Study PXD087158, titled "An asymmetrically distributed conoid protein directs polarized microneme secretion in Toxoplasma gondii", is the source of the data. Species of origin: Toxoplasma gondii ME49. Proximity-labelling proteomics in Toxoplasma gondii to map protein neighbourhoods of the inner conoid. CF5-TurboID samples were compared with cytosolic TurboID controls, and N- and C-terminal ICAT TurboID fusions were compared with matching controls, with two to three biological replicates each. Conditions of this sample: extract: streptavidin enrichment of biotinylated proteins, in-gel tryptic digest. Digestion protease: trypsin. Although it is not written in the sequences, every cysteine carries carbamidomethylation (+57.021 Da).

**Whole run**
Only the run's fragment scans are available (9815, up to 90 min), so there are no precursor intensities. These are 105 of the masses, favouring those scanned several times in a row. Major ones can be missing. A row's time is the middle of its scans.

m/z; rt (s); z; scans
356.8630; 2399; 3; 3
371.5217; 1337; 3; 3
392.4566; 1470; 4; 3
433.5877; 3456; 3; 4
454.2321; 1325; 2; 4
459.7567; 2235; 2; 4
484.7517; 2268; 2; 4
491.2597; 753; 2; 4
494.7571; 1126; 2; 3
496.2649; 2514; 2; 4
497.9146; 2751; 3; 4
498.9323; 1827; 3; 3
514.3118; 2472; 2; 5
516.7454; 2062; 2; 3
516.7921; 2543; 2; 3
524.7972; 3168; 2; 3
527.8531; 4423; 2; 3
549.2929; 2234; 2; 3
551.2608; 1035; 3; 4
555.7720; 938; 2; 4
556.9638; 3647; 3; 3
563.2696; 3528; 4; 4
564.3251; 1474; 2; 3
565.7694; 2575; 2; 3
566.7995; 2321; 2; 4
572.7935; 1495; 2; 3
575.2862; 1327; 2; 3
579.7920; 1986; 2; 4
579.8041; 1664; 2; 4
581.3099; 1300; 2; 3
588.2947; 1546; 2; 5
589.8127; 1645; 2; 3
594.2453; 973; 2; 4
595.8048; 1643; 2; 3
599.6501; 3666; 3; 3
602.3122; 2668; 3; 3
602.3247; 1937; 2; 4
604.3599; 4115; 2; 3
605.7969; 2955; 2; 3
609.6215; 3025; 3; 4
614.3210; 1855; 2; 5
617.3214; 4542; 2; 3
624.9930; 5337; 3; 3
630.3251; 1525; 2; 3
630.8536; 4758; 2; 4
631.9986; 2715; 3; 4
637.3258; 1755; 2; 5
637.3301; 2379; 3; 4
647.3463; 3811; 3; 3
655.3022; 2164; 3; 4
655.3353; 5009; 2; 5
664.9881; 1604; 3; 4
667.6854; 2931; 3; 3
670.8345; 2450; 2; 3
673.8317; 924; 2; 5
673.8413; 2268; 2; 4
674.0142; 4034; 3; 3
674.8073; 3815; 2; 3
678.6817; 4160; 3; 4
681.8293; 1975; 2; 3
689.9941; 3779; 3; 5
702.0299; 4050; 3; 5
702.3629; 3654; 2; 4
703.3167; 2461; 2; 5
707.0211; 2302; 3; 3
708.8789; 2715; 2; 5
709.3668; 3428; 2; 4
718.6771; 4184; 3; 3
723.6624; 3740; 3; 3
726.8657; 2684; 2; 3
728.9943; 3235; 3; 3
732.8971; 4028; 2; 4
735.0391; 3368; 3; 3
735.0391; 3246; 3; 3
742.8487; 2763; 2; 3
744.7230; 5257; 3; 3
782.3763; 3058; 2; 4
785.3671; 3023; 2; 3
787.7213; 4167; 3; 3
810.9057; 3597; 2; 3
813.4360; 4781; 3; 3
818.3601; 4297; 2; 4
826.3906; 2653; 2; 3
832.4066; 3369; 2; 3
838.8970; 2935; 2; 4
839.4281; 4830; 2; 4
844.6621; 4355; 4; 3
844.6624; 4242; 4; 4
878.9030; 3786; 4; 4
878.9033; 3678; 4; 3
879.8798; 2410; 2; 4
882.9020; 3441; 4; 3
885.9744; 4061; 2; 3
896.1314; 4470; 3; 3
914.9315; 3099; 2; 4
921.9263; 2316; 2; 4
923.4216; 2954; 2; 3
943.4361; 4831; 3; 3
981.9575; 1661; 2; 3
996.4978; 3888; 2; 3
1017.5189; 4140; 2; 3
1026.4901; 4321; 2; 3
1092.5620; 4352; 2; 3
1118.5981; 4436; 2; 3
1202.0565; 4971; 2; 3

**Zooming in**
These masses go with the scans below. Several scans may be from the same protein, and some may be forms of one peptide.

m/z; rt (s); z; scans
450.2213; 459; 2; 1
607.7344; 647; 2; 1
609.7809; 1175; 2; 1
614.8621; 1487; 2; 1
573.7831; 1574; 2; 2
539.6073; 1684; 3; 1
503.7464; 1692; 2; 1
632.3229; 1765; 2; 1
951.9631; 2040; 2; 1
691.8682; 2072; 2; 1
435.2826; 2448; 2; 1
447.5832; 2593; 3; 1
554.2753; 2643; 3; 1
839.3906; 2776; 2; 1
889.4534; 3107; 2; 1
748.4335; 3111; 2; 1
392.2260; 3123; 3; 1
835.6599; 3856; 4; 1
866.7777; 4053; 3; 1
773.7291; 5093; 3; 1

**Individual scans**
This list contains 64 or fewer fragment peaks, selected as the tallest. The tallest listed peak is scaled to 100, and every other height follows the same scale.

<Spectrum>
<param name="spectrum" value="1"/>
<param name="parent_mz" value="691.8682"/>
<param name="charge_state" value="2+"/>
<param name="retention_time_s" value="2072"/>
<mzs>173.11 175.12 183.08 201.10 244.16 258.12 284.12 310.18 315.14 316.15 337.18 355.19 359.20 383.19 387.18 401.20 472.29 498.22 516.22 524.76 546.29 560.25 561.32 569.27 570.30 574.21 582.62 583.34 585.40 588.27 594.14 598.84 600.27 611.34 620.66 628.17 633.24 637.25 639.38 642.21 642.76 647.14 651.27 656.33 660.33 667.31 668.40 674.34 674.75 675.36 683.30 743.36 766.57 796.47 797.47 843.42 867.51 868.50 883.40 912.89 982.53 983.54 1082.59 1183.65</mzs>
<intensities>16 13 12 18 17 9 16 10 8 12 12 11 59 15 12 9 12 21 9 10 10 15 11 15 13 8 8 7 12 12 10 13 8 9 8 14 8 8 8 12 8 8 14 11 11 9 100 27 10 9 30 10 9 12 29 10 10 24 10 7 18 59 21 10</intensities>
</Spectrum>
Peak assignments:
y1 +R	175.12
y3 +PS	359.20
y4 +L	472.29
y7 +QPV	796.47
y8 +A	867.51
y9 +D	982.53
b4	401.20
b2-18	183.08
b3-18	284.12
b4-18	383.19
b5-18	498.22
internal TVD	316.15
Best match: EATVDAQPVLPSR (confidence 99%)
From: Mediator complex subunit MED17 (MED17, A0A125YGX7)

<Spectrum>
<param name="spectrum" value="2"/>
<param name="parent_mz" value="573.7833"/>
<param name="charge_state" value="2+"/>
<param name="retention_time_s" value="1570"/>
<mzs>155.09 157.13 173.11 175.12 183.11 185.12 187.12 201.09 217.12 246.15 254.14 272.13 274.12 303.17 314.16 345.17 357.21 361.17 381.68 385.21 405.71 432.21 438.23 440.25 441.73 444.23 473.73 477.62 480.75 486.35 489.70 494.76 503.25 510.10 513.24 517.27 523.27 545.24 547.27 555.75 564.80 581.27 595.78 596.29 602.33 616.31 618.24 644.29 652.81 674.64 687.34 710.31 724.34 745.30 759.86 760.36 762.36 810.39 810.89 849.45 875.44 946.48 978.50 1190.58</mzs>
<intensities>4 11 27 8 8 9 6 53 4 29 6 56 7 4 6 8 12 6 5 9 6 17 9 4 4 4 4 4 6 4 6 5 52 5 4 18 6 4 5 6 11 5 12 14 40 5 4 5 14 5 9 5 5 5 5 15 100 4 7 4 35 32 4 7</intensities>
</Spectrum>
Peak assignments:
y1 +R	175.12
y2 +A	246.15
y5 +AAD	503.25
y6 +V	602.33
y7 +C	762.36
y7^2	381.68
y8 +L	875.44
y8^2	438.23
y9 +A	946.48
b3 +AEA	272.13
b4 +L	385.21
b5 +C	545.24
internal LC	274.12
internal ALCV	444.23
Best match: AEALCVAADAR (confidence 99%)
From: Mediator complex subunit MED17 (MED17, A0A125YGX7)

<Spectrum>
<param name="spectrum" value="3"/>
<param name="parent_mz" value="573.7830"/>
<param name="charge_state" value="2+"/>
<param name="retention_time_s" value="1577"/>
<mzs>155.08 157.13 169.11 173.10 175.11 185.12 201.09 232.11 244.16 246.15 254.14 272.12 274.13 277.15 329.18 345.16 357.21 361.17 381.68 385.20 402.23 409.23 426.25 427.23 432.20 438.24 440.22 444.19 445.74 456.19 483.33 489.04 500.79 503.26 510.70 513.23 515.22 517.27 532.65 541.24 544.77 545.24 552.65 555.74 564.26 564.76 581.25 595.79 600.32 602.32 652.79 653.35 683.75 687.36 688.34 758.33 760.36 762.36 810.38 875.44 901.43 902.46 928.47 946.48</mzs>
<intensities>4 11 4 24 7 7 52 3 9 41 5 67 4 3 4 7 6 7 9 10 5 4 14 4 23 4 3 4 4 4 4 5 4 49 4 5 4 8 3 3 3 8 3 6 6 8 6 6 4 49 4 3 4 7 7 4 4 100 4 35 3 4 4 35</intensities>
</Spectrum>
The same precursor as scan 2 and at about the same time. Shared peaks include scan 2's b5, y2, y5, y6, y7, y7^2, y8 and y9.
Peak assignments:
y2 +AR	246.15
y5 +AAD	503.26
y6 +V	602.32
y7 +C	762.36
y7^2	381.68
y8 +L	875.44
y9 +A	946.48
b2 +AE	201.09
b3 +A	272.12
b5 +LC	545.24
y9-18	928.47
internal ALC	345.16
Best match: AEALCVAADAR (confidence 99%)
From: Mediator complex subunit MED17 (MED17, A0A125YGX7)

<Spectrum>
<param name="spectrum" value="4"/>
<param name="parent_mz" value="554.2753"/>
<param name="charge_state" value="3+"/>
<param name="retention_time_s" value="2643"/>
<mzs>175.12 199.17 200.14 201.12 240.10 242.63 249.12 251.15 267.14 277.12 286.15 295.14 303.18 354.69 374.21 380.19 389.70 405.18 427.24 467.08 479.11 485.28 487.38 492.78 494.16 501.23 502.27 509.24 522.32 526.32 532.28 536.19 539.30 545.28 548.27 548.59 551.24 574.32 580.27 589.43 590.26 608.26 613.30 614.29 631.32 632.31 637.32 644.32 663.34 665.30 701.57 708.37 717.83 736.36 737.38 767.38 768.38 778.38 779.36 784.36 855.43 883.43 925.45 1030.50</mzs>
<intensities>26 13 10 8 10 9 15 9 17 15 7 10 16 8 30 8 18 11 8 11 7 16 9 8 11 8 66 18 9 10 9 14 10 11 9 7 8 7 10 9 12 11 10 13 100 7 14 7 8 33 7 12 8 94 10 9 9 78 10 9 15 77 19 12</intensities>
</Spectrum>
Peak assignments:
y1 +R	175.12
y2 +Q	303.18
y3 +A	374.21
y4 +Q	502.27
y5 +E	631.32
y6 +F	778.38
y6^2	389.70
y7 +F	925.45
b3 +LHE	380.19
b4 +E	509.24
b7 +VGA	736.36
b8 +F	883.43
b9 +F	1030.50
b10^2 +E	580.27
y2-17	286.15
y5-18	613.30
y5-17	614.29
y11-18^2	632.31
a7	708.37
a8	855.43
prec-18^3	548.27
internal FE-28	249.12
internal FE	277.12
internal FF	295.14
Best match: LHEEVGAFFEQAQR (confidence 99%)
From: Mediator complex subunit MED17 (MED17, A0A125YGX7)

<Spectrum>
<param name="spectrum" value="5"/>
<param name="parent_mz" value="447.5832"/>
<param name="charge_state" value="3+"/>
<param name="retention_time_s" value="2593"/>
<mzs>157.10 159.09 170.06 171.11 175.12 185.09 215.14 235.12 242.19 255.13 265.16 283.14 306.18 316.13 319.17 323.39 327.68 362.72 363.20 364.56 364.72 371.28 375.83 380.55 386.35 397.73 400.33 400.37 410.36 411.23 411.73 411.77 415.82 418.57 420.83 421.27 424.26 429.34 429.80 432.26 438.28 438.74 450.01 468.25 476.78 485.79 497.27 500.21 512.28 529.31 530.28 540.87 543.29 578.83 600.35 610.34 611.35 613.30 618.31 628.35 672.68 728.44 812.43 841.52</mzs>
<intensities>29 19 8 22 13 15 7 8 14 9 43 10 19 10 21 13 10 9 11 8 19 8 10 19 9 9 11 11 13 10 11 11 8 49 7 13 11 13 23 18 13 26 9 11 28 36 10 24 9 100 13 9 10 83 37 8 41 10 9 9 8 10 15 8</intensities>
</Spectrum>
Peak assignments:
y1 +R	175.12
y3 +SG	319.17
y4 +L	432.26
y5 +P	529.31
y5^2	265.16
y6 +A	600.35
y7 +K	728.44
y7^2	364.72
y8 +I	841.52
y8^2	421.27
y9^2 +E	485.79
y10^2 +W	578.83
y11^3 +P	418.57
b2 +SP	185.09
b4 +WE	500.21
b5 +I	613.30
b7 +KA	812.43
y5-17	512.28
y9-18^2	476.78
a2	157.10
internal IK	242.19
internal WE	316.13
imm(W)	159.09
Best match: SPWEIKAPLSGR (confidence 99%)
From: phosphoserine phosphatase (TGME49_222900, S8GU25)

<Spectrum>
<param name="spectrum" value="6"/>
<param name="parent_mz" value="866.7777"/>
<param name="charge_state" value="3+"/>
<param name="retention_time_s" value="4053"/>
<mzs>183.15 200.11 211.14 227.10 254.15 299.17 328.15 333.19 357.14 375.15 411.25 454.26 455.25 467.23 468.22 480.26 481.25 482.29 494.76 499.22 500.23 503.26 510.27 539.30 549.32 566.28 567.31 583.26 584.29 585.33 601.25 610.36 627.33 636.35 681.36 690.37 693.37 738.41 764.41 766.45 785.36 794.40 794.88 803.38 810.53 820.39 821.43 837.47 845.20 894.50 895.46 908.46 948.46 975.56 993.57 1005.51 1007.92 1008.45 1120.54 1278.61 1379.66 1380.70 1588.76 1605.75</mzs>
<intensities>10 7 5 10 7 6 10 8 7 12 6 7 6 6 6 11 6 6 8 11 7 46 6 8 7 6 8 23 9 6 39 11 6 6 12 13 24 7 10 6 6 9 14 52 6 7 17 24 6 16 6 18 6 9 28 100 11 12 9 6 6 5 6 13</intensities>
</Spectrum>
Peak assignments:
y3 +SAR	333.19
y4 +F	480.26
y6 +GV	636.35
y7 +G	693.37
y8 +A	764.41
y9 +G	821.43
y10 +S	908.46
y11 +P	1005.51
y11^2	503.26
y12 +D	1120.54
y14 +GT	1278.61
y15 +T	1379.66
y17 +PE	1605.75
y17^2	803.38
b3 +GVP	254.15
b5 +IS	454.26
b8 +LAQ	766.45
b9 +A	837.47
b10 +G	894.50
b11 +V	993.57
b11-18	975.56
internal PE	227.10
internal PET	328.15
internal DPSG	357.14
internal TGTD	375.15
internal PETGTD	601.25
internal PISLAQ	610.36
Best match: GVPISLAQAGVPETGTDPSGAGGVFSAR (confidence 99%)
From: Mediator complex subunit MED17 (MED17, A0A125YGX7)

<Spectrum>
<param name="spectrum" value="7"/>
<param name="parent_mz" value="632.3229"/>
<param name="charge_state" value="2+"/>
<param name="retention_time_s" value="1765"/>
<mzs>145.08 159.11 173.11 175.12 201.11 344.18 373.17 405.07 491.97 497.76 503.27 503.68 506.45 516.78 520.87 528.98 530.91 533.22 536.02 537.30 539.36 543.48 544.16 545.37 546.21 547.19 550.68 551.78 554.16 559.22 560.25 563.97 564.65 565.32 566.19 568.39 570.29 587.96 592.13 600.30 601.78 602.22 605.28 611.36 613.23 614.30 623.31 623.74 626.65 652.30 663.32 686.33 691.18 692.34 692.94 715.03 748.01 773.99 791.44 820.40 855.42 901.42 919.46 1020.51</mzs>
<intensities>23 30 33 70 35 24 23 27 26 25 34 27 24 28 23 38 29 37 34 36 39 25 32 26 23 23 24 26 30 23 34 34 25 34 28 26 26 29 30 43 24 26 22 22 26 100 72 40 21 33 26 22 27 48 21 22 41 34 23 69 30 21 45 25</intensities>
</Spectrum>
Peak assignments:
y1 +R	175.12
y6	692.34
y7 +Q	820.40
y8 +V	919.46
y9 +T	1020.51
prec-18^2	623.31
Best match: ATATVQSMGLER (confidence 90%)
From: phosphoserine phosphatase (TGME49_222900, S8GU25)

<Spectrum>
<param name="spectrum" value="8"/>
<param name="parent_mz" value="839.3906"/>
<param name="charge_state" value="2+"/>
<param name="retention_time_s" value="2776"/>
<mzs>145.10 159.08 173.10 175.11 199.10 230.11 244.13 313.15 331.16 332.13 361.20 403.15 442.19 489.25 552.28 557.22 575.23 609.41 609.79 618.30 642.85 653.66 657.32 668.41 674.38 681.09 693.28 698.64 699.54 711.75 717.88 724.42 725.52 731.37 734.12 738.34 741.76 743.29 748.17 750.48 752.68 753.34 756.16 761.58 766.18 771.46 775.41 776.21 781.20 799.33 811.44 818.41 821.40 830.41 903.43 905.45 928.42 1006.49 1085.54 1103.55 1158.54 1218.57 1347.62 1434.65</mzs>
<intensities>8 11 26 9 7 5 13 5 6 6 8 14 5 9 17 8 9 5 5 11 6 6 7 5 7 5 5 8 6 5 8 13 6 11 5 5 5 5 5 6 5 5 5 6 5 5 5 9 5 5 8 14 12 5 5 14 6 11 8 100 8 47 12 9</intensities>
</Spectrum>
Peak assignments:
y2 +WR	361.20
y3 +Q	489.25
y4 +E	618.30
y6 +SL	818.41
y7 +S	905.45
y8 +T	1006.49
y9 +P	1103.55
y9^2	552.28
y10 +D	1218.57
y10^2	609.79
y11 +E	1347.62
y12 +S	1434.65
y13^2 +A	753.34
b3 +TAA	244.13
b4 +S	331.16
b6 +ED	575.23
y9-18	1085.54
b4-18	313.15
b5-18	442.19
b6-18	557.22
a2	145.10
internal AAS	230.11
Best match: TAASEDPTSSLEQWR (confidence 99%)
From: Mediator complex subunit MED17 (MED17, A0A125YGX7)

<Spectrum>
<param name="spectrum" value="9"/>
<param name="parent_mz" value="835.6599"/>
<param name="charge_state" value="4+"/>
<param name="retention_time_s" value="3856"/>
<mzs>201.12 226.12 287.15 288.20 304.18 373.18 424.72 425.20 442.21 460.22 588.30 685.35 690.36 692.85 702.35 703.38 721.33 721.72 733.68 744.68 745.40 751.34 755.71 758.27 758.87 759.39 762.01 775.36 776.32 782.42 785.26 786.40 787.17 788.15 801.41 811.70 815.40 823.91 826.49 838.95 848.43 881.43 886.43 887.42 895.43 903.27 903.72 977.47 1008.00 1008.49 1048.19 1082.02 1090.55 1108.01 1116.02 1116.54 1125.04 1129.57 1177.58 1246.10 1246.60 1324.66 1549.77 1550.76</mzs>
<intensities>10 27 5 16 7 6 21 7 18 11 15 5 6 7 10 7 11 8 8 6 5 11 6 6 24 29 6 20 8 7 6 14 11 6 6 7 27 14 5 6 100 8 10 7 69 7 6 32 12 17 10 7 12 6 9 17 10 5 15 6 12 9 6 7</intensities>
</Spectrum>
Peak assignments:
y2 +LR	288.20
y6	588.30
y8 +PY	848.43
y8^2	424.72
y9 +E	977.47
y10 +L	1090.55
y11 +S	1177.58
y12 +F	1324.66
y14 +PQ	1549.77
b2 +FR	304.18
b10	1129.57
b14^2	758.87
b15^2 +L	815.40
b16^2 +C	895.43
b18^2 +PQ	1008.00
b20^2 +FS	1125.04
b22^2 +LE	1246.10
b2-17	287.15
b13-18^2	692.85
b16-18^2	886.43
b20-18^2	1116.02
b20-17^2	1116.54
internal SL	201.12
internal PQ	226.12
internal PQFS	460.22
internal PQFSLE	702.35
b22^2+i	1246.60
y14+i	1550.76
Best match: FRPDKDPSSVSSVNLCPQFSLEPYGAGDLR at M+1 (confidence 90%)
From: Mediator complex subunit MED17 (MED17, A0A125YGX7)

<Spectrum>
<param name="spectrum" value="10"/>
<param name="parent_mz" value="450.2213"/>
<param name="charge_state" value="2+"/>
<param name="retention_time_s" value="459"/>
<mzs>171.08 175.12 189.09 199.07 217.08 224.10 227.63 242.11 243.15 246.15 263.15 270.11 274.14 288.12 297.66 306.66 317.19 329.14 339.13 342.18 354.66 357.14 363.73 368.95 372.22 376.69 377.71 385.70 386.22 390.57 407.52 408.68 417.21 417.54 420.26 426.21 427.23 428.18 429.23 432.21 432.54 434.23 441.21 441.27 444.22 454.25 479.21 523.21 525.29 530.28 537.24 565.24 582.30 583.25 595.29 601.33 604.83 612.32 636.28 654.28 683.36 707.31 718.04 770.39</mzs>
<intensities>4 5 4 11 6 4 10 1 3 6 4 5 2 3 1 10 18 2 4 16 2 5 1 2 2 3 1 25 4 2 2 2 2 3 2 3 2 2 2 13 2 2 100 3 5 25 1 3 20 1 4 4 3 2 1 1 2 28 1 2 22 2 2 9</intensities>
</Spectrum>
Peak assignments:
y1 +R	175.12
y2 +A	246.15
y3 +A	317.19
y4 +H	454.25
y4^2	227.63
y5 +A	525.29
y5^2	263.15
y6 +S	612.32
y6^2	306.66
y7 +A	683.36
y7^2	342.18
y8 +S	770.39
y8^2	385.70
b2 +ES	217.08
b3 +A	288.12
b6 +SAH	583.25
b7 +A	654.28
y6-17	595.29
y6-18^2	297.66
y8-18^2	376.69
b2-18	199.07
b3-18	270.11
b4-18	357.14
b5-18	428.18
b6-18	565.24
b8-18	707.31
a2	189.09
prec-18^2	441.21
Best match: ESASAHAAR (confidence 99%)
From: Mediator complex subunit MED17 (MED17, A0A125YGX7)

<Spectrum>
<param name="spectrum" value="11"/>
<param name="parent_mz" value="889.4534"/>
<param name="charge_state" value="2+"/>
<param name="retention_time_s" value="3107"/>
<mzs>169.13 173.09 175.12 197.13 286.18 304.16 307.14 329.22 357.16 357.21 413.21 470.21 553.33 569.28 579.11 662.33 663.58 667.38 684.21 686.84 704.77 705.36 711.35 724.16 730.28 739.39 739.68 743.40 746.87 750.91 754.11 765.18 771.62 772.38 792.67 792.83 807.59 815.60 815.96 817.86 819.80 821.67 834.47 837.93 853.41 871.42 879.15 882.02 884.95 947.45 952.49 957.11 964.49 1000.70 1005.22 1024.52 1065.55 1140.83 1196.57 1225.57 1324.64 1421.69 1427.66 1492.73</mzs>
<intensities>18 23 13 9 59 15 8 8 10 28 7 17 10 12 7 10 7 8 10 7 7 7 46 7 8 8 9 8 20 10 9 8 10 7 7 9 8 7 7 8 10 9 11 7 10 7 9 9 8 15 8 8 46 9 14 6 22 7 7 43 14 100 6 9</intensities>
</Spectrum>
Peak assignments:
y2 +CK	307.14
y3 +Y	470.21
y4 +V	569.28
y6 +GL	739.39
y8 +PQ	964.49
y9 +T	1065.55
y10 +C	1225.57
y11 +V	1324.64
y12 +P	1421.69
y12^2	711.35
y13 +A	1492.73
y13^2	746.87
b2 +TA	173.09
b3 +L	286.18
b4 +A	357.21
b6 +PV	553.33
a4	329.22
internal PV-28	169.13
internal PV	197.13
internal PVC	357.16
Best match: TALAPVCTPQGLVYCK (confidence 99%)
From: Zn-finger, RING domain containing protein (TGME49_278490, A0A125YVE3)

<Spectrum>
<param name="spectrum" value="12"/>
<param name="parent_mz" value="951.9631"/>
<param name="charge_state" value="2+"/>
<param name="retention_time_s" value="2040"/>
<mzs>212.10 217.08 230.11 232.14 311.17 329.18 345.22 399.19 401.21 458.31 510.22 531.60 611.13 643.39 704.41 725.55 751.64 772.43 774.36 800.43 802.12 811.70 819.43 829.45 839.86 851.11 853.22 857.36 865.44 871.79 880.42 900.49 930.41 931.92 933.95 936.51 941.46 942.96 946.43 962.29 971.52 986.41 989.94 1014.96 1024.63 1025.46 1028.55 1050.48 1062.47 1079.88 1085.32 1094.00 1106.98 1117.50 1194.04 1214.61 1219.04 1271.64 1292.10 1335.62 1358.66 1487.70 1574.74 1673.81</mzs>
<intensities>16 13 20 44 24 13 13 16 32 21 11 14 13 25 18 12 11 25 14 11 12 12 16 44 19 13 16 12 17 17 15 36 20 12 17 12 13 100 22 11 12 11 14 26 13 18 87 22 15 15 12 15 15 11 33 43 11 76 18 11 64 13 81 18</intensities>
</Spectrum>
Peak assignments:
y2 +GR	232.14
y3 +L	345.22
y4 +L	458.31
y6 +GQ	643.39
y7 +E	772.43
y8 +G	829.45
y9 +A	900.49
y10 +A	971.52
y11 +G	1028.55
y13 +GE	1214.61
y14 +G	1271.64
y15 +S	1358.66
y16 +E	1487.70
y17 +S	1574.74
y18 +V	1673.81
b2 +QT	230.11
b3 +V	329.18
b2-18	212.10
b3-18	311.17
b4-17	399.19
b9-18	857.36
b11-17	986.41
prec-18^2	942.96
internal SE	217.08
Best match: QTVSESGGEGAAGEGQLLGR (confidence 99%)
From: Mediator complex subunit MED17 (MED17, A0A125YGX7)

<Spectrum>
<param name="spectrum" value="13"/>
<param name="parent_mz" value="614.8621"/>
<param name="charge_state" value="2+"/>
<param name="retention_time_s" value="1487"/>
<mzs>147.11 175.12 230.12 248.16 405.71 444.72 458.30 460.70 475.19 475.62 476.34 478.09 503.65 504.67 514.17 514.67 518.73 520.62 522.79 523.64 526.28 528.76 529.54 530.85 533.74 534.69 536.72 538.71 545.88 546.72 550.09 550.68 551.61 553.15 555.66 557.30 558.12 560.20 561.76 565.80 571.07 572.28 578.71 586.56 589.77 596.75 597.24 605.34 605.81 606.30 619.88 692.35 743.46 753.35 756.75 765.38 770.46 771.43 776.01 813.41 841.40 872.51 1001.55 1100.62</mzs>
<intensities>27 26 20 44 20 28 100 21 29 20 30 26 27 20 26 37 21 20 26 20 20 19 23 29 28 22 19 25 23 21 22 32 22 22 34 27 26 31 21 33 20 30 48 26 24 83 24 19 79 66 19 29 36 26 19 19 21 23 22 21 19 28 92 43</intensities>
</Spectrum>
Peak assignments:
y1 +K	147.11
y2 +T	248.16
y4 +PL	458.30
y8	872.51
y9 +E	1001.55
y10 +V	1100.62
b7	771.43
Best match: KVEESVVPLTK (confidence 99%)
From: Replication factor C subunit 1 (TGME49_235170, S8GEA3)

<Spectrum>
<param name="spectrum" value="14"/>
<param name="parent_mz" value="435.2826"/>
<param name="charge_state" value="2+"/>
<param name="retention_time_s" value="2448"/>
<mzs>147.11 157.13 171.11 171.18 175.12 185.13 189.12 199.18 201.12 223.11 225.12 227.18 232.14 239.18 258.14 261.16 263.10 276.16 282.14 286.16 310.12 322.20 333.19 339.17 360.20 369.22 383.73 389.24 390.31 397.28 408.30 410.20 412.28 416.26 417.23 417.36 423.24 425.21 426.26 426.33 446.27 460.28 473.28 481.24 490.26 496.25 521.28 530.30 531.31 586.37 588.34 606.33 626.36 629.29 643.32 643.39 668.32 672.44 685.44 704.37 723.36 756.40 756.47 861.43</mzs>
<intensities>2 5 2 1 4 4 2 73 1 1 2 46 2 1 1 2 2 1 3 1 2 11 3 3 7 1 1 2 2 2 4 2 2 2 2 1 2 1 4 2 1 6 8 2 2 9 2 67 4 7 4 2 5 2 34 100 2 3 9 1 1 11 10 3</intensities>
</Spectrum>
Peak assignments:
y1 +R	175.12
y2 +G	232.14
y3 +Q	360.20
y4 +L	473.28
y5 +G	530.30
y6 +I	643.39
y6^2	322.20
y7 +L	756.47
b2 +LL	227.18
b4 +IG	397.28
y6-17	626.36
a2	199.18
internal IG	171.11
Best match: LLIGLQGR (confidence 99%)
From: Mediator complex subunit MED17 (MED17, A0A125YGX7)

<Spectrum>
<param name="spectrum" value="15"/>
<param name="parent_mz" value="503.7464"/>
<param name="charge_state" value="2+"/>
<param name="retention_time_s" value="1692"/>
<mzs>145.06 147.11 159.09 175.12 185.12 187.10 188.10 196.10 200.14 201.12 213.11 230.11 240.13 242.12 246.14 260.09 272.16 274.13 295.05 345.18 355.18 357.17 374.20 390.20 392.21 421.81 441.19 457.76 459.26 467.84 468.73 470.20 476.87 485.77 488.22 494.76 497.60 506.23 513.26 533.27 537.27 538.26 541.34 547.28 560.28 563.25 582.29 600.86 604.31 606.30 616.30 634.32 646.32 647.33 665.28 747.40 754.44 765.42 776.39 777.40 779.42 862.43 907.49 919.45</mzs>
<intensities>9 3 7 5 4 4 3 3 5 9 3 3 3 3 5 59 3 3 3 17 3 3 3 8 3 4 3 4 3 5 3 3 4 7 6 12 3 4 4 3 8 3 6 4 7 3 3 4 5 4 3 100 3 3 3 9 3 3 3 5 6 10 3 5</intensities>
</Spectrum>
Peak assignments:
y1 +K	147.11
y4 +GGE	390.20
y5 +F	537.27
y6 +P	634.32
y7 +I	747.40
y7^2	374.20
y8 +D	862.43
y9 +G	919.45
b2 +SG	145.06
b3 +D	260.09
y6-18	616.30
Best match: SGDIPFGGEK (confidence 99%)
From: Mediator complex subunit MED17 (MED17, A0A125YGX7)

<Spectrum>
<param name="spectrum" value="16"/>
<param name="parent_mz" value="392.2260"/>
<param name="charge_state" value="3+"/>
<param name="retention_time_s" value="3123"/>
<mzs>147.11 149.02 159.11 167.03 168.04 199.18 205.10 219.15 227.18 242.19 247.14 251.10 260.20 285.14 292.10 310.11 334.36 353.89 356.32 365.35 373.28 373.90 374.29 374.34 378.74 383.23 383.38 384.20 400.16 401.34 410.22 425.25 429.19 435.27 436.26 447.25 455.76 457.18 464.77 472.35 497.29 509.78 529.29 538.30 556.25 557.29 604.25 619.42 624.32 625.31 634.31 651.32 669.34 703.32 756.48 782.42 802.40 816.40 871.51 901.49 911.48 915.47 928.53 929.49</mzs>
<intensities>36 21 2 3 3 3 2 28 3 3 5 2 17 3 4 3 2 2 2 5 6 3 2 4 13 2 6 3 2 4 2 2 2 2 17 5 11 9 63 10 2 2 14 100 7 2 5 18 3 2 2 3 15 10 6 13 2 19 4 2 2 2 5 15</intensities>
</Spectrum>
Peak assignments:
y1 +K	147.11
y2 +L	260.20
y3 +L	373.28
y4 +V	472.35
y5 +F	619.42
y6 +H	756.48
y6^2	378.74
y7 +D	871.51
y7^2	436.26
y8 +G	928.53
y8^2	464.77
y9^2 +F	538.30
b2 +VF	247.14
b5 +GDH	556.25
b6 +F	703.32
b7 +V	802.40
b8 +L	915.47
y2-18	242.19
y8-18^2	455.76
y9-18^2	529.29
a2	219.15
internal LL-28	199.18
internal FG	205.10
internal LL	227.18
internal HF	285.14
internal GDH	310.11
internal HFV	384.20
internal DHF	400.16
internal FGDH	457.18
internal HFVL	497.29
Best match: VFGDHFVLLK (confidence 99%)
From: Mediator complex subunit MED17 (MED17, A0A125YGX7)

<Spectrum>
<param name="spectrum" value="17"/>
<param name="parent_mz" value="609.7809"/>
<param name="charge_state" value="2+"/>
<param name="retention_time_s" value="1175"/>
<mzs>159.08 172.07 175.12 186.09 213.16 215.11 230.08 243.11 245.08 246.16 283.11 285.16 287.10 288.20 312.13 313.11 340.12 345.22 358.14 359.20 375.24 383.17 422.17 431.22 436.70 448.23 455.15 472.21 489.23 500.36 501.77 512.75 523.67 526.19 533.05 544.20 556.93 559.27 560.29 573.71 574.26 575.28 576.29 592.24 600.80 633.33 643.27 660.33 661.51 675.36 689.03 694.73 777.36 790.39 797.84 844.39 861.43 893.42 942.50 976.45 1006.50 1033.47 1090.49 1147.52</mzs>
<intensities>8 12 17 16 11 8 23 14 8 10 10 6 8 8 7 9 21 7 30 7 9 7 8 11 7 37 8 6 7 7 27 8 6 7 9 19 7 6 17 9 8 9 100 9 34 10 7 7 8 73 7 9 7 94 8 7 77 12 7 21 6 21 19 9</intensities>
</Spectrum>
Peak assignments:
y1 +R	175.12
y2 +L	288.20
y3 +C	448.23
y4 +Q	576.29
y5 +V	675.36
y6 +D	790.39
y7 +A	861.43
y7^2	431.22
y8 +D	976.45
y9 +G	1033.47
y10 +G	1090.49
y11 +G	1147.52
y11^2	574.26
b3 +AGG	186.09
b4 +G	243.11
b5 +D	358.14
b7 +AD	544.20
b8 +V	643.27
y4-17	559.27
b5-18	340.12
b7-18	526.19
a4	215.11
internal GGG	172.07
internal GGD	230.08
internal GGGD	287.10
Best match: AGGGDADVQCLR (confidence 99%)
From: Mediator complex subunit MED17 (MED17, A0A125YGX7)

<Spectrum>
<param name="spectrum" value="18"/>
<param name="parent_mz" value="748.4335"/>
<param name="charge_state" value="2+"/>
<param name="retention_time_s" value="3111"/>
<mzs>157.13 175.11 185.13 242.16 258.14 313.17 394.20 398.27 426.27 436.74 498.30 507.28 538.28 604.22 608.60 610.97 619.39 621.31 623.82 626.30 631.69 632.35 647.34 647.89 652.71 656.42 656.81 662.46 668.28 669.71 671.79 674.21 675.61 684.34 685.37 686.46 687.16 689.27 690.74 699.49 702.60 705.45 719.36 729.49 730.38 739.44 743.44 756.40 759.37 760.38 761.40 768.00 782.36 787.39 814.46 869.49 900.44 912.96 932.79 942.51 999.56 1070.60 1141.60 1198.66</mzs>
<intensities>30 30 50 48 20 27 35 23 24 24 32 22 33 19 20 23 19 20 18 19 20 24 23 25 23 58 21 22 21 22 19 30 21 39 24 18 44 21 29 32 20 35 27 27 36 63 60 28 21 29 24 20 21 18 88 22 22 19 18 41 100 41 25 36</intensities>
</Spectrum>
Peak assignments:
y6	656.42
y7 +S	743.44
y10 +GQA	999.56
y11 +A	1070.60
y13 +GA	1198.66
b2 +AL	185.13
b5 +LGA	426.27
Best match: ALLGAAGQASSAPLLR (confidence 90%)
From: E3 ubiquitin-protein ligase (TGME49_295658, S8GV32)

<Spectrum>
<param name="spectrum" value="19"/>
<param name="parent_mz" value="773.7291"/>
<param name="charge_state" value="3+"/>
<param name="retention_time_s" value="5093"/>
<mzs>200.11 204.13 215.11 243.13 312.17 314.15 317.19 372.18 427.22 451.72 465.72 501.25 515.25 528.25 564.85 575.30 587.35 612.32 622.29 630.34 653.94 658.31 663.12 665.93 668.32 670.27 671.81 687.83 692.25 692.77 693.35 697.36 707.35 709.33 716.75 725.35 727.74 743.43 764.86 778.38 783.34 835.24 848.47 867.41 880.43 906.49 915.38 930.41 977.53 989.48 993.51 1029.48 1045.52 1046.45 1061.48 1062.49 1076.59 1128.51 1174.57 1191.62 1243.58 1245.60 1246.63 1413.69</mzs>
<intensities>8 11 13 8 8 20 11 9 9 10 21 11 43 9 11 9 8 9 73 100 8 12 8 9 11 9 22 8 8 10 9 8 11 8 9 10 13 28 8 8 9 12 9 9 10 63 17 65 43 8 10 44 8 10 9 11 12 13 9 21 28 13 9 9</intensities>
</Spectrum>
Peak assignments:
y2 +GK	204.13
y6	630.34
y7 +L	743.43
y8 +Y	906.49
y9 +A	977.53
y10 +V	1076.59
y11 +D	1191.62
b6	668.32
b7 +D	783.34
b8 +F	930.41
b9 +V	1029.48
b9^2	515.25
b11 +VD	1243.58
b11^2	622.29
b13 +VA	1413.69
b13^2	707.35
y18-17^2	993.51
internal LPTD	427.22
Best match: CGVHTLDFVVDVAYLPTDLGK (confidence 99%)
From: Mediator complex subunit MED17 (MED17, A0A125YGX7)

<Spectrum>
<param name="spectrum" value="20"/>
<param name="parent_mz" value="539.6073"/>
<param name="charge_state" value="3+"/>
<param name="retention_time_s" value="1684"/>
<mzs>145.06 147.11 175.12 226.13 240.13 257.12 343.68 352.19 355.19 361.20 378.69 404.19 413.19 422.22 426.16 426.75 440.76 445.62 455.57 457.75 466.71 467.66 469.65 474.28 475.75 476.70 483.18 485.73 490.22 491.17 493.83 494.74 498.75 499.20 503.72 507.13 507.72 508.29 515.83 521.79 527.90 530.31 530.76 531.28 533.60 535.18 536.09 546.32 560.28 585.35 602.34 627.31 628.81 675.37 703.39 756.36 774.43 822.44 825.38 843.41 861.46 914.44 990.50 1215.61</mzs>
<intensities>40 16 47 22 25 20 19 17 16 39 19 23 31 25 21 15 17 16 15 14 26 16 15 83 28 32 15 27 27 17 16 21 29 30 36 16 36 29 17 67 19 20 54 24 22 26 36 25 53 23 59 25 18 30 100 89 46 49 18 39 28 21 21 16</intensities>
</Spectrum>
Peak assignments:
y1 +R	175.12
y2 +W	361.20
y3 +L	474.28
y4 +Q	602.34
y5 +T	703.39
y6 +A	774.43
y7 +S	861.46
y8 +E	990.50
y10 +PQ	1215.61
b6	627.31
b12^2	628.81
y5-17^2	343.68
b8-18^2	413.19
prec-18^3	533.60
Best match: SGEKPQESATQLWR (confidence 99%)
From: phosphoserine phosphatase (TGME49_222900, S8GU25)

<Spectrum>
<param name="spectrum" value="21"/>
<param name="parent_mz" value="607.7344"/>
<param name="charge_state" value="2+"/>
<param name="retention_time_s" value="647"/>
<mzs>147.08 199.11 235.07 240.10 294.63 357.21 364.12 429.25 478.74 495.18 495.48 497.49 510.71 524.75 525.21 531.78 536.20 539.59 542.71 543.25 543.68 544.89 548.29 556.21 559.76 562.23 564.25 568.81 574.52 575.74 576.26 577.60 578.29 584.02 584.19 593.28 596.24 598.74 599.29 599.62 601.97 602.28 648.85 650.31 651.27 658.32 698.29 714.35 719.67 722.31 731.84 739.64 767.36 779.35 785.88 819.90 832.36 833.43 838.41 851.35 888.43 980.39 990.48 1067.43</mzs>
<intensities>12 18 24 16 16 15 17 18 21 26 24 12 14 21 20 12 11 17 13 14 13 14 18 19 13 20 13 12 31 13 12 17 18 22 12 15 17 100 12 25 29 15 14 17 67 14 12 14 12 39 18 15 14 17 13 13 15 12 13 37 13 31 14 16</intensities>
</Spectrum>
Peak assignments:
y3 +CCR	495.18
y5 +GV	651.27
y6 +A	722.31
y7 +E	851.35
y8 +E	980.39
y9 +S	1067.43
b2 +M(ox)S	235.07
b3 +E	364.12
y9-18^2	525.21
prec-64^2	575.74
Best match: M(ox)SEEAGVCCR (confidence 99%)
From: Mediator complex subunit MED17 (MED17, A0A125YGX7)

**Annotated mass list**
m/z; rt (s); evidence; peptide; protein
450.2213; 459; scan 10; ESASAHAAR; MED17
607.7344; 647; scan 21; M(ox)SEEAGVCCR; MED17
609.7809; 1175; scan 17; AGGGDADVQCLR; MED17
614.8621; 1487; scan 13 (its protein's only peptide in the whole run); KVEESVVPLTK; Replication factor C subunit 1 (S8GEA3) (rests on one peptide)
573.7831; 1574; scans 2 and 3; AEALCVAADAR; MED17
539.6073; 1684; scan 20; SGEKPQESATQLWR; phosphoserine phosphatase (S8GU25)
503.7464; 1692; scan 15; SGDIPFGGEK; MED17
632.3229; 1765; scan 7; ATATVQSMGLER; phosphoserine phosphatase (S8GU25)
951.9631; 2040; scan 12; QTVSESGGEGAAGEGQLLGR; MED17
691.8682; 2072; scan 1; EATVDAQPVLPSR; MED17
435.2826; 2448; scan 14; LLIGLQGR; MED17
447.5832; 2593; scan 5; SPWEIKAPLSGR; phosphoserine phosphatase (S8GU25)
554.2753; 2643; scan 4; LHEEVGAFFEQAQR; MED17
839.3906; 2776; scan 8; TAASEDPTSSLEQWR; MED17
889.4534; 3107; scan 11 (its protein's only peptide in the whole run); TALAPVCTPQGLVYCK; Zn-finger, RING domain containing protein (A0A125YVE3) (rests on one peptide)
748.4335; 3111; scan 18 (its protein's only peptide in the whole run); ALLGAAGQASSAPLLR; E3 ubiquitin-protein ligase (S8GV32) (rests on one peptide)
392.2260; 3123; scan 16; VFGDHFVLLK; MED17
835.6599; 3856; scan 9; FRPDKDPSSVSSVNLCPQFSLEPYGAGDLR at M+1; MED17
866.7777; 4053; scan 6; GVPISLAQAGVPETGTDPSGAGGVFSAR; MED17
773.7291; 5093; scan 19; CGVHTLDFVVDVAYLPTDLGK; MED17

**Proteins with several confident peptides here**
- Scans 1, 2, 3, 4, 6, 8, 9, 10, 12, 14, 15, 16, 17, 19 and 21: 14 peptides of Mediator complex subunit MED17 (MED17, A0A125YGX7). These scans cover residues 22-34, 45-74, 149-177, 204-214, 287-294, 393-402, 592-613, 634-661, 707-737, 748-762 and 804-817 of its 897 residues.
- Scans 5, 7 and 20: 3 peptides of phosphoserine phosphatase (TGME49_222900, S8GU25). These scans cover residues 399-410, 668-679 and 1130-1143 of its 1757 residues.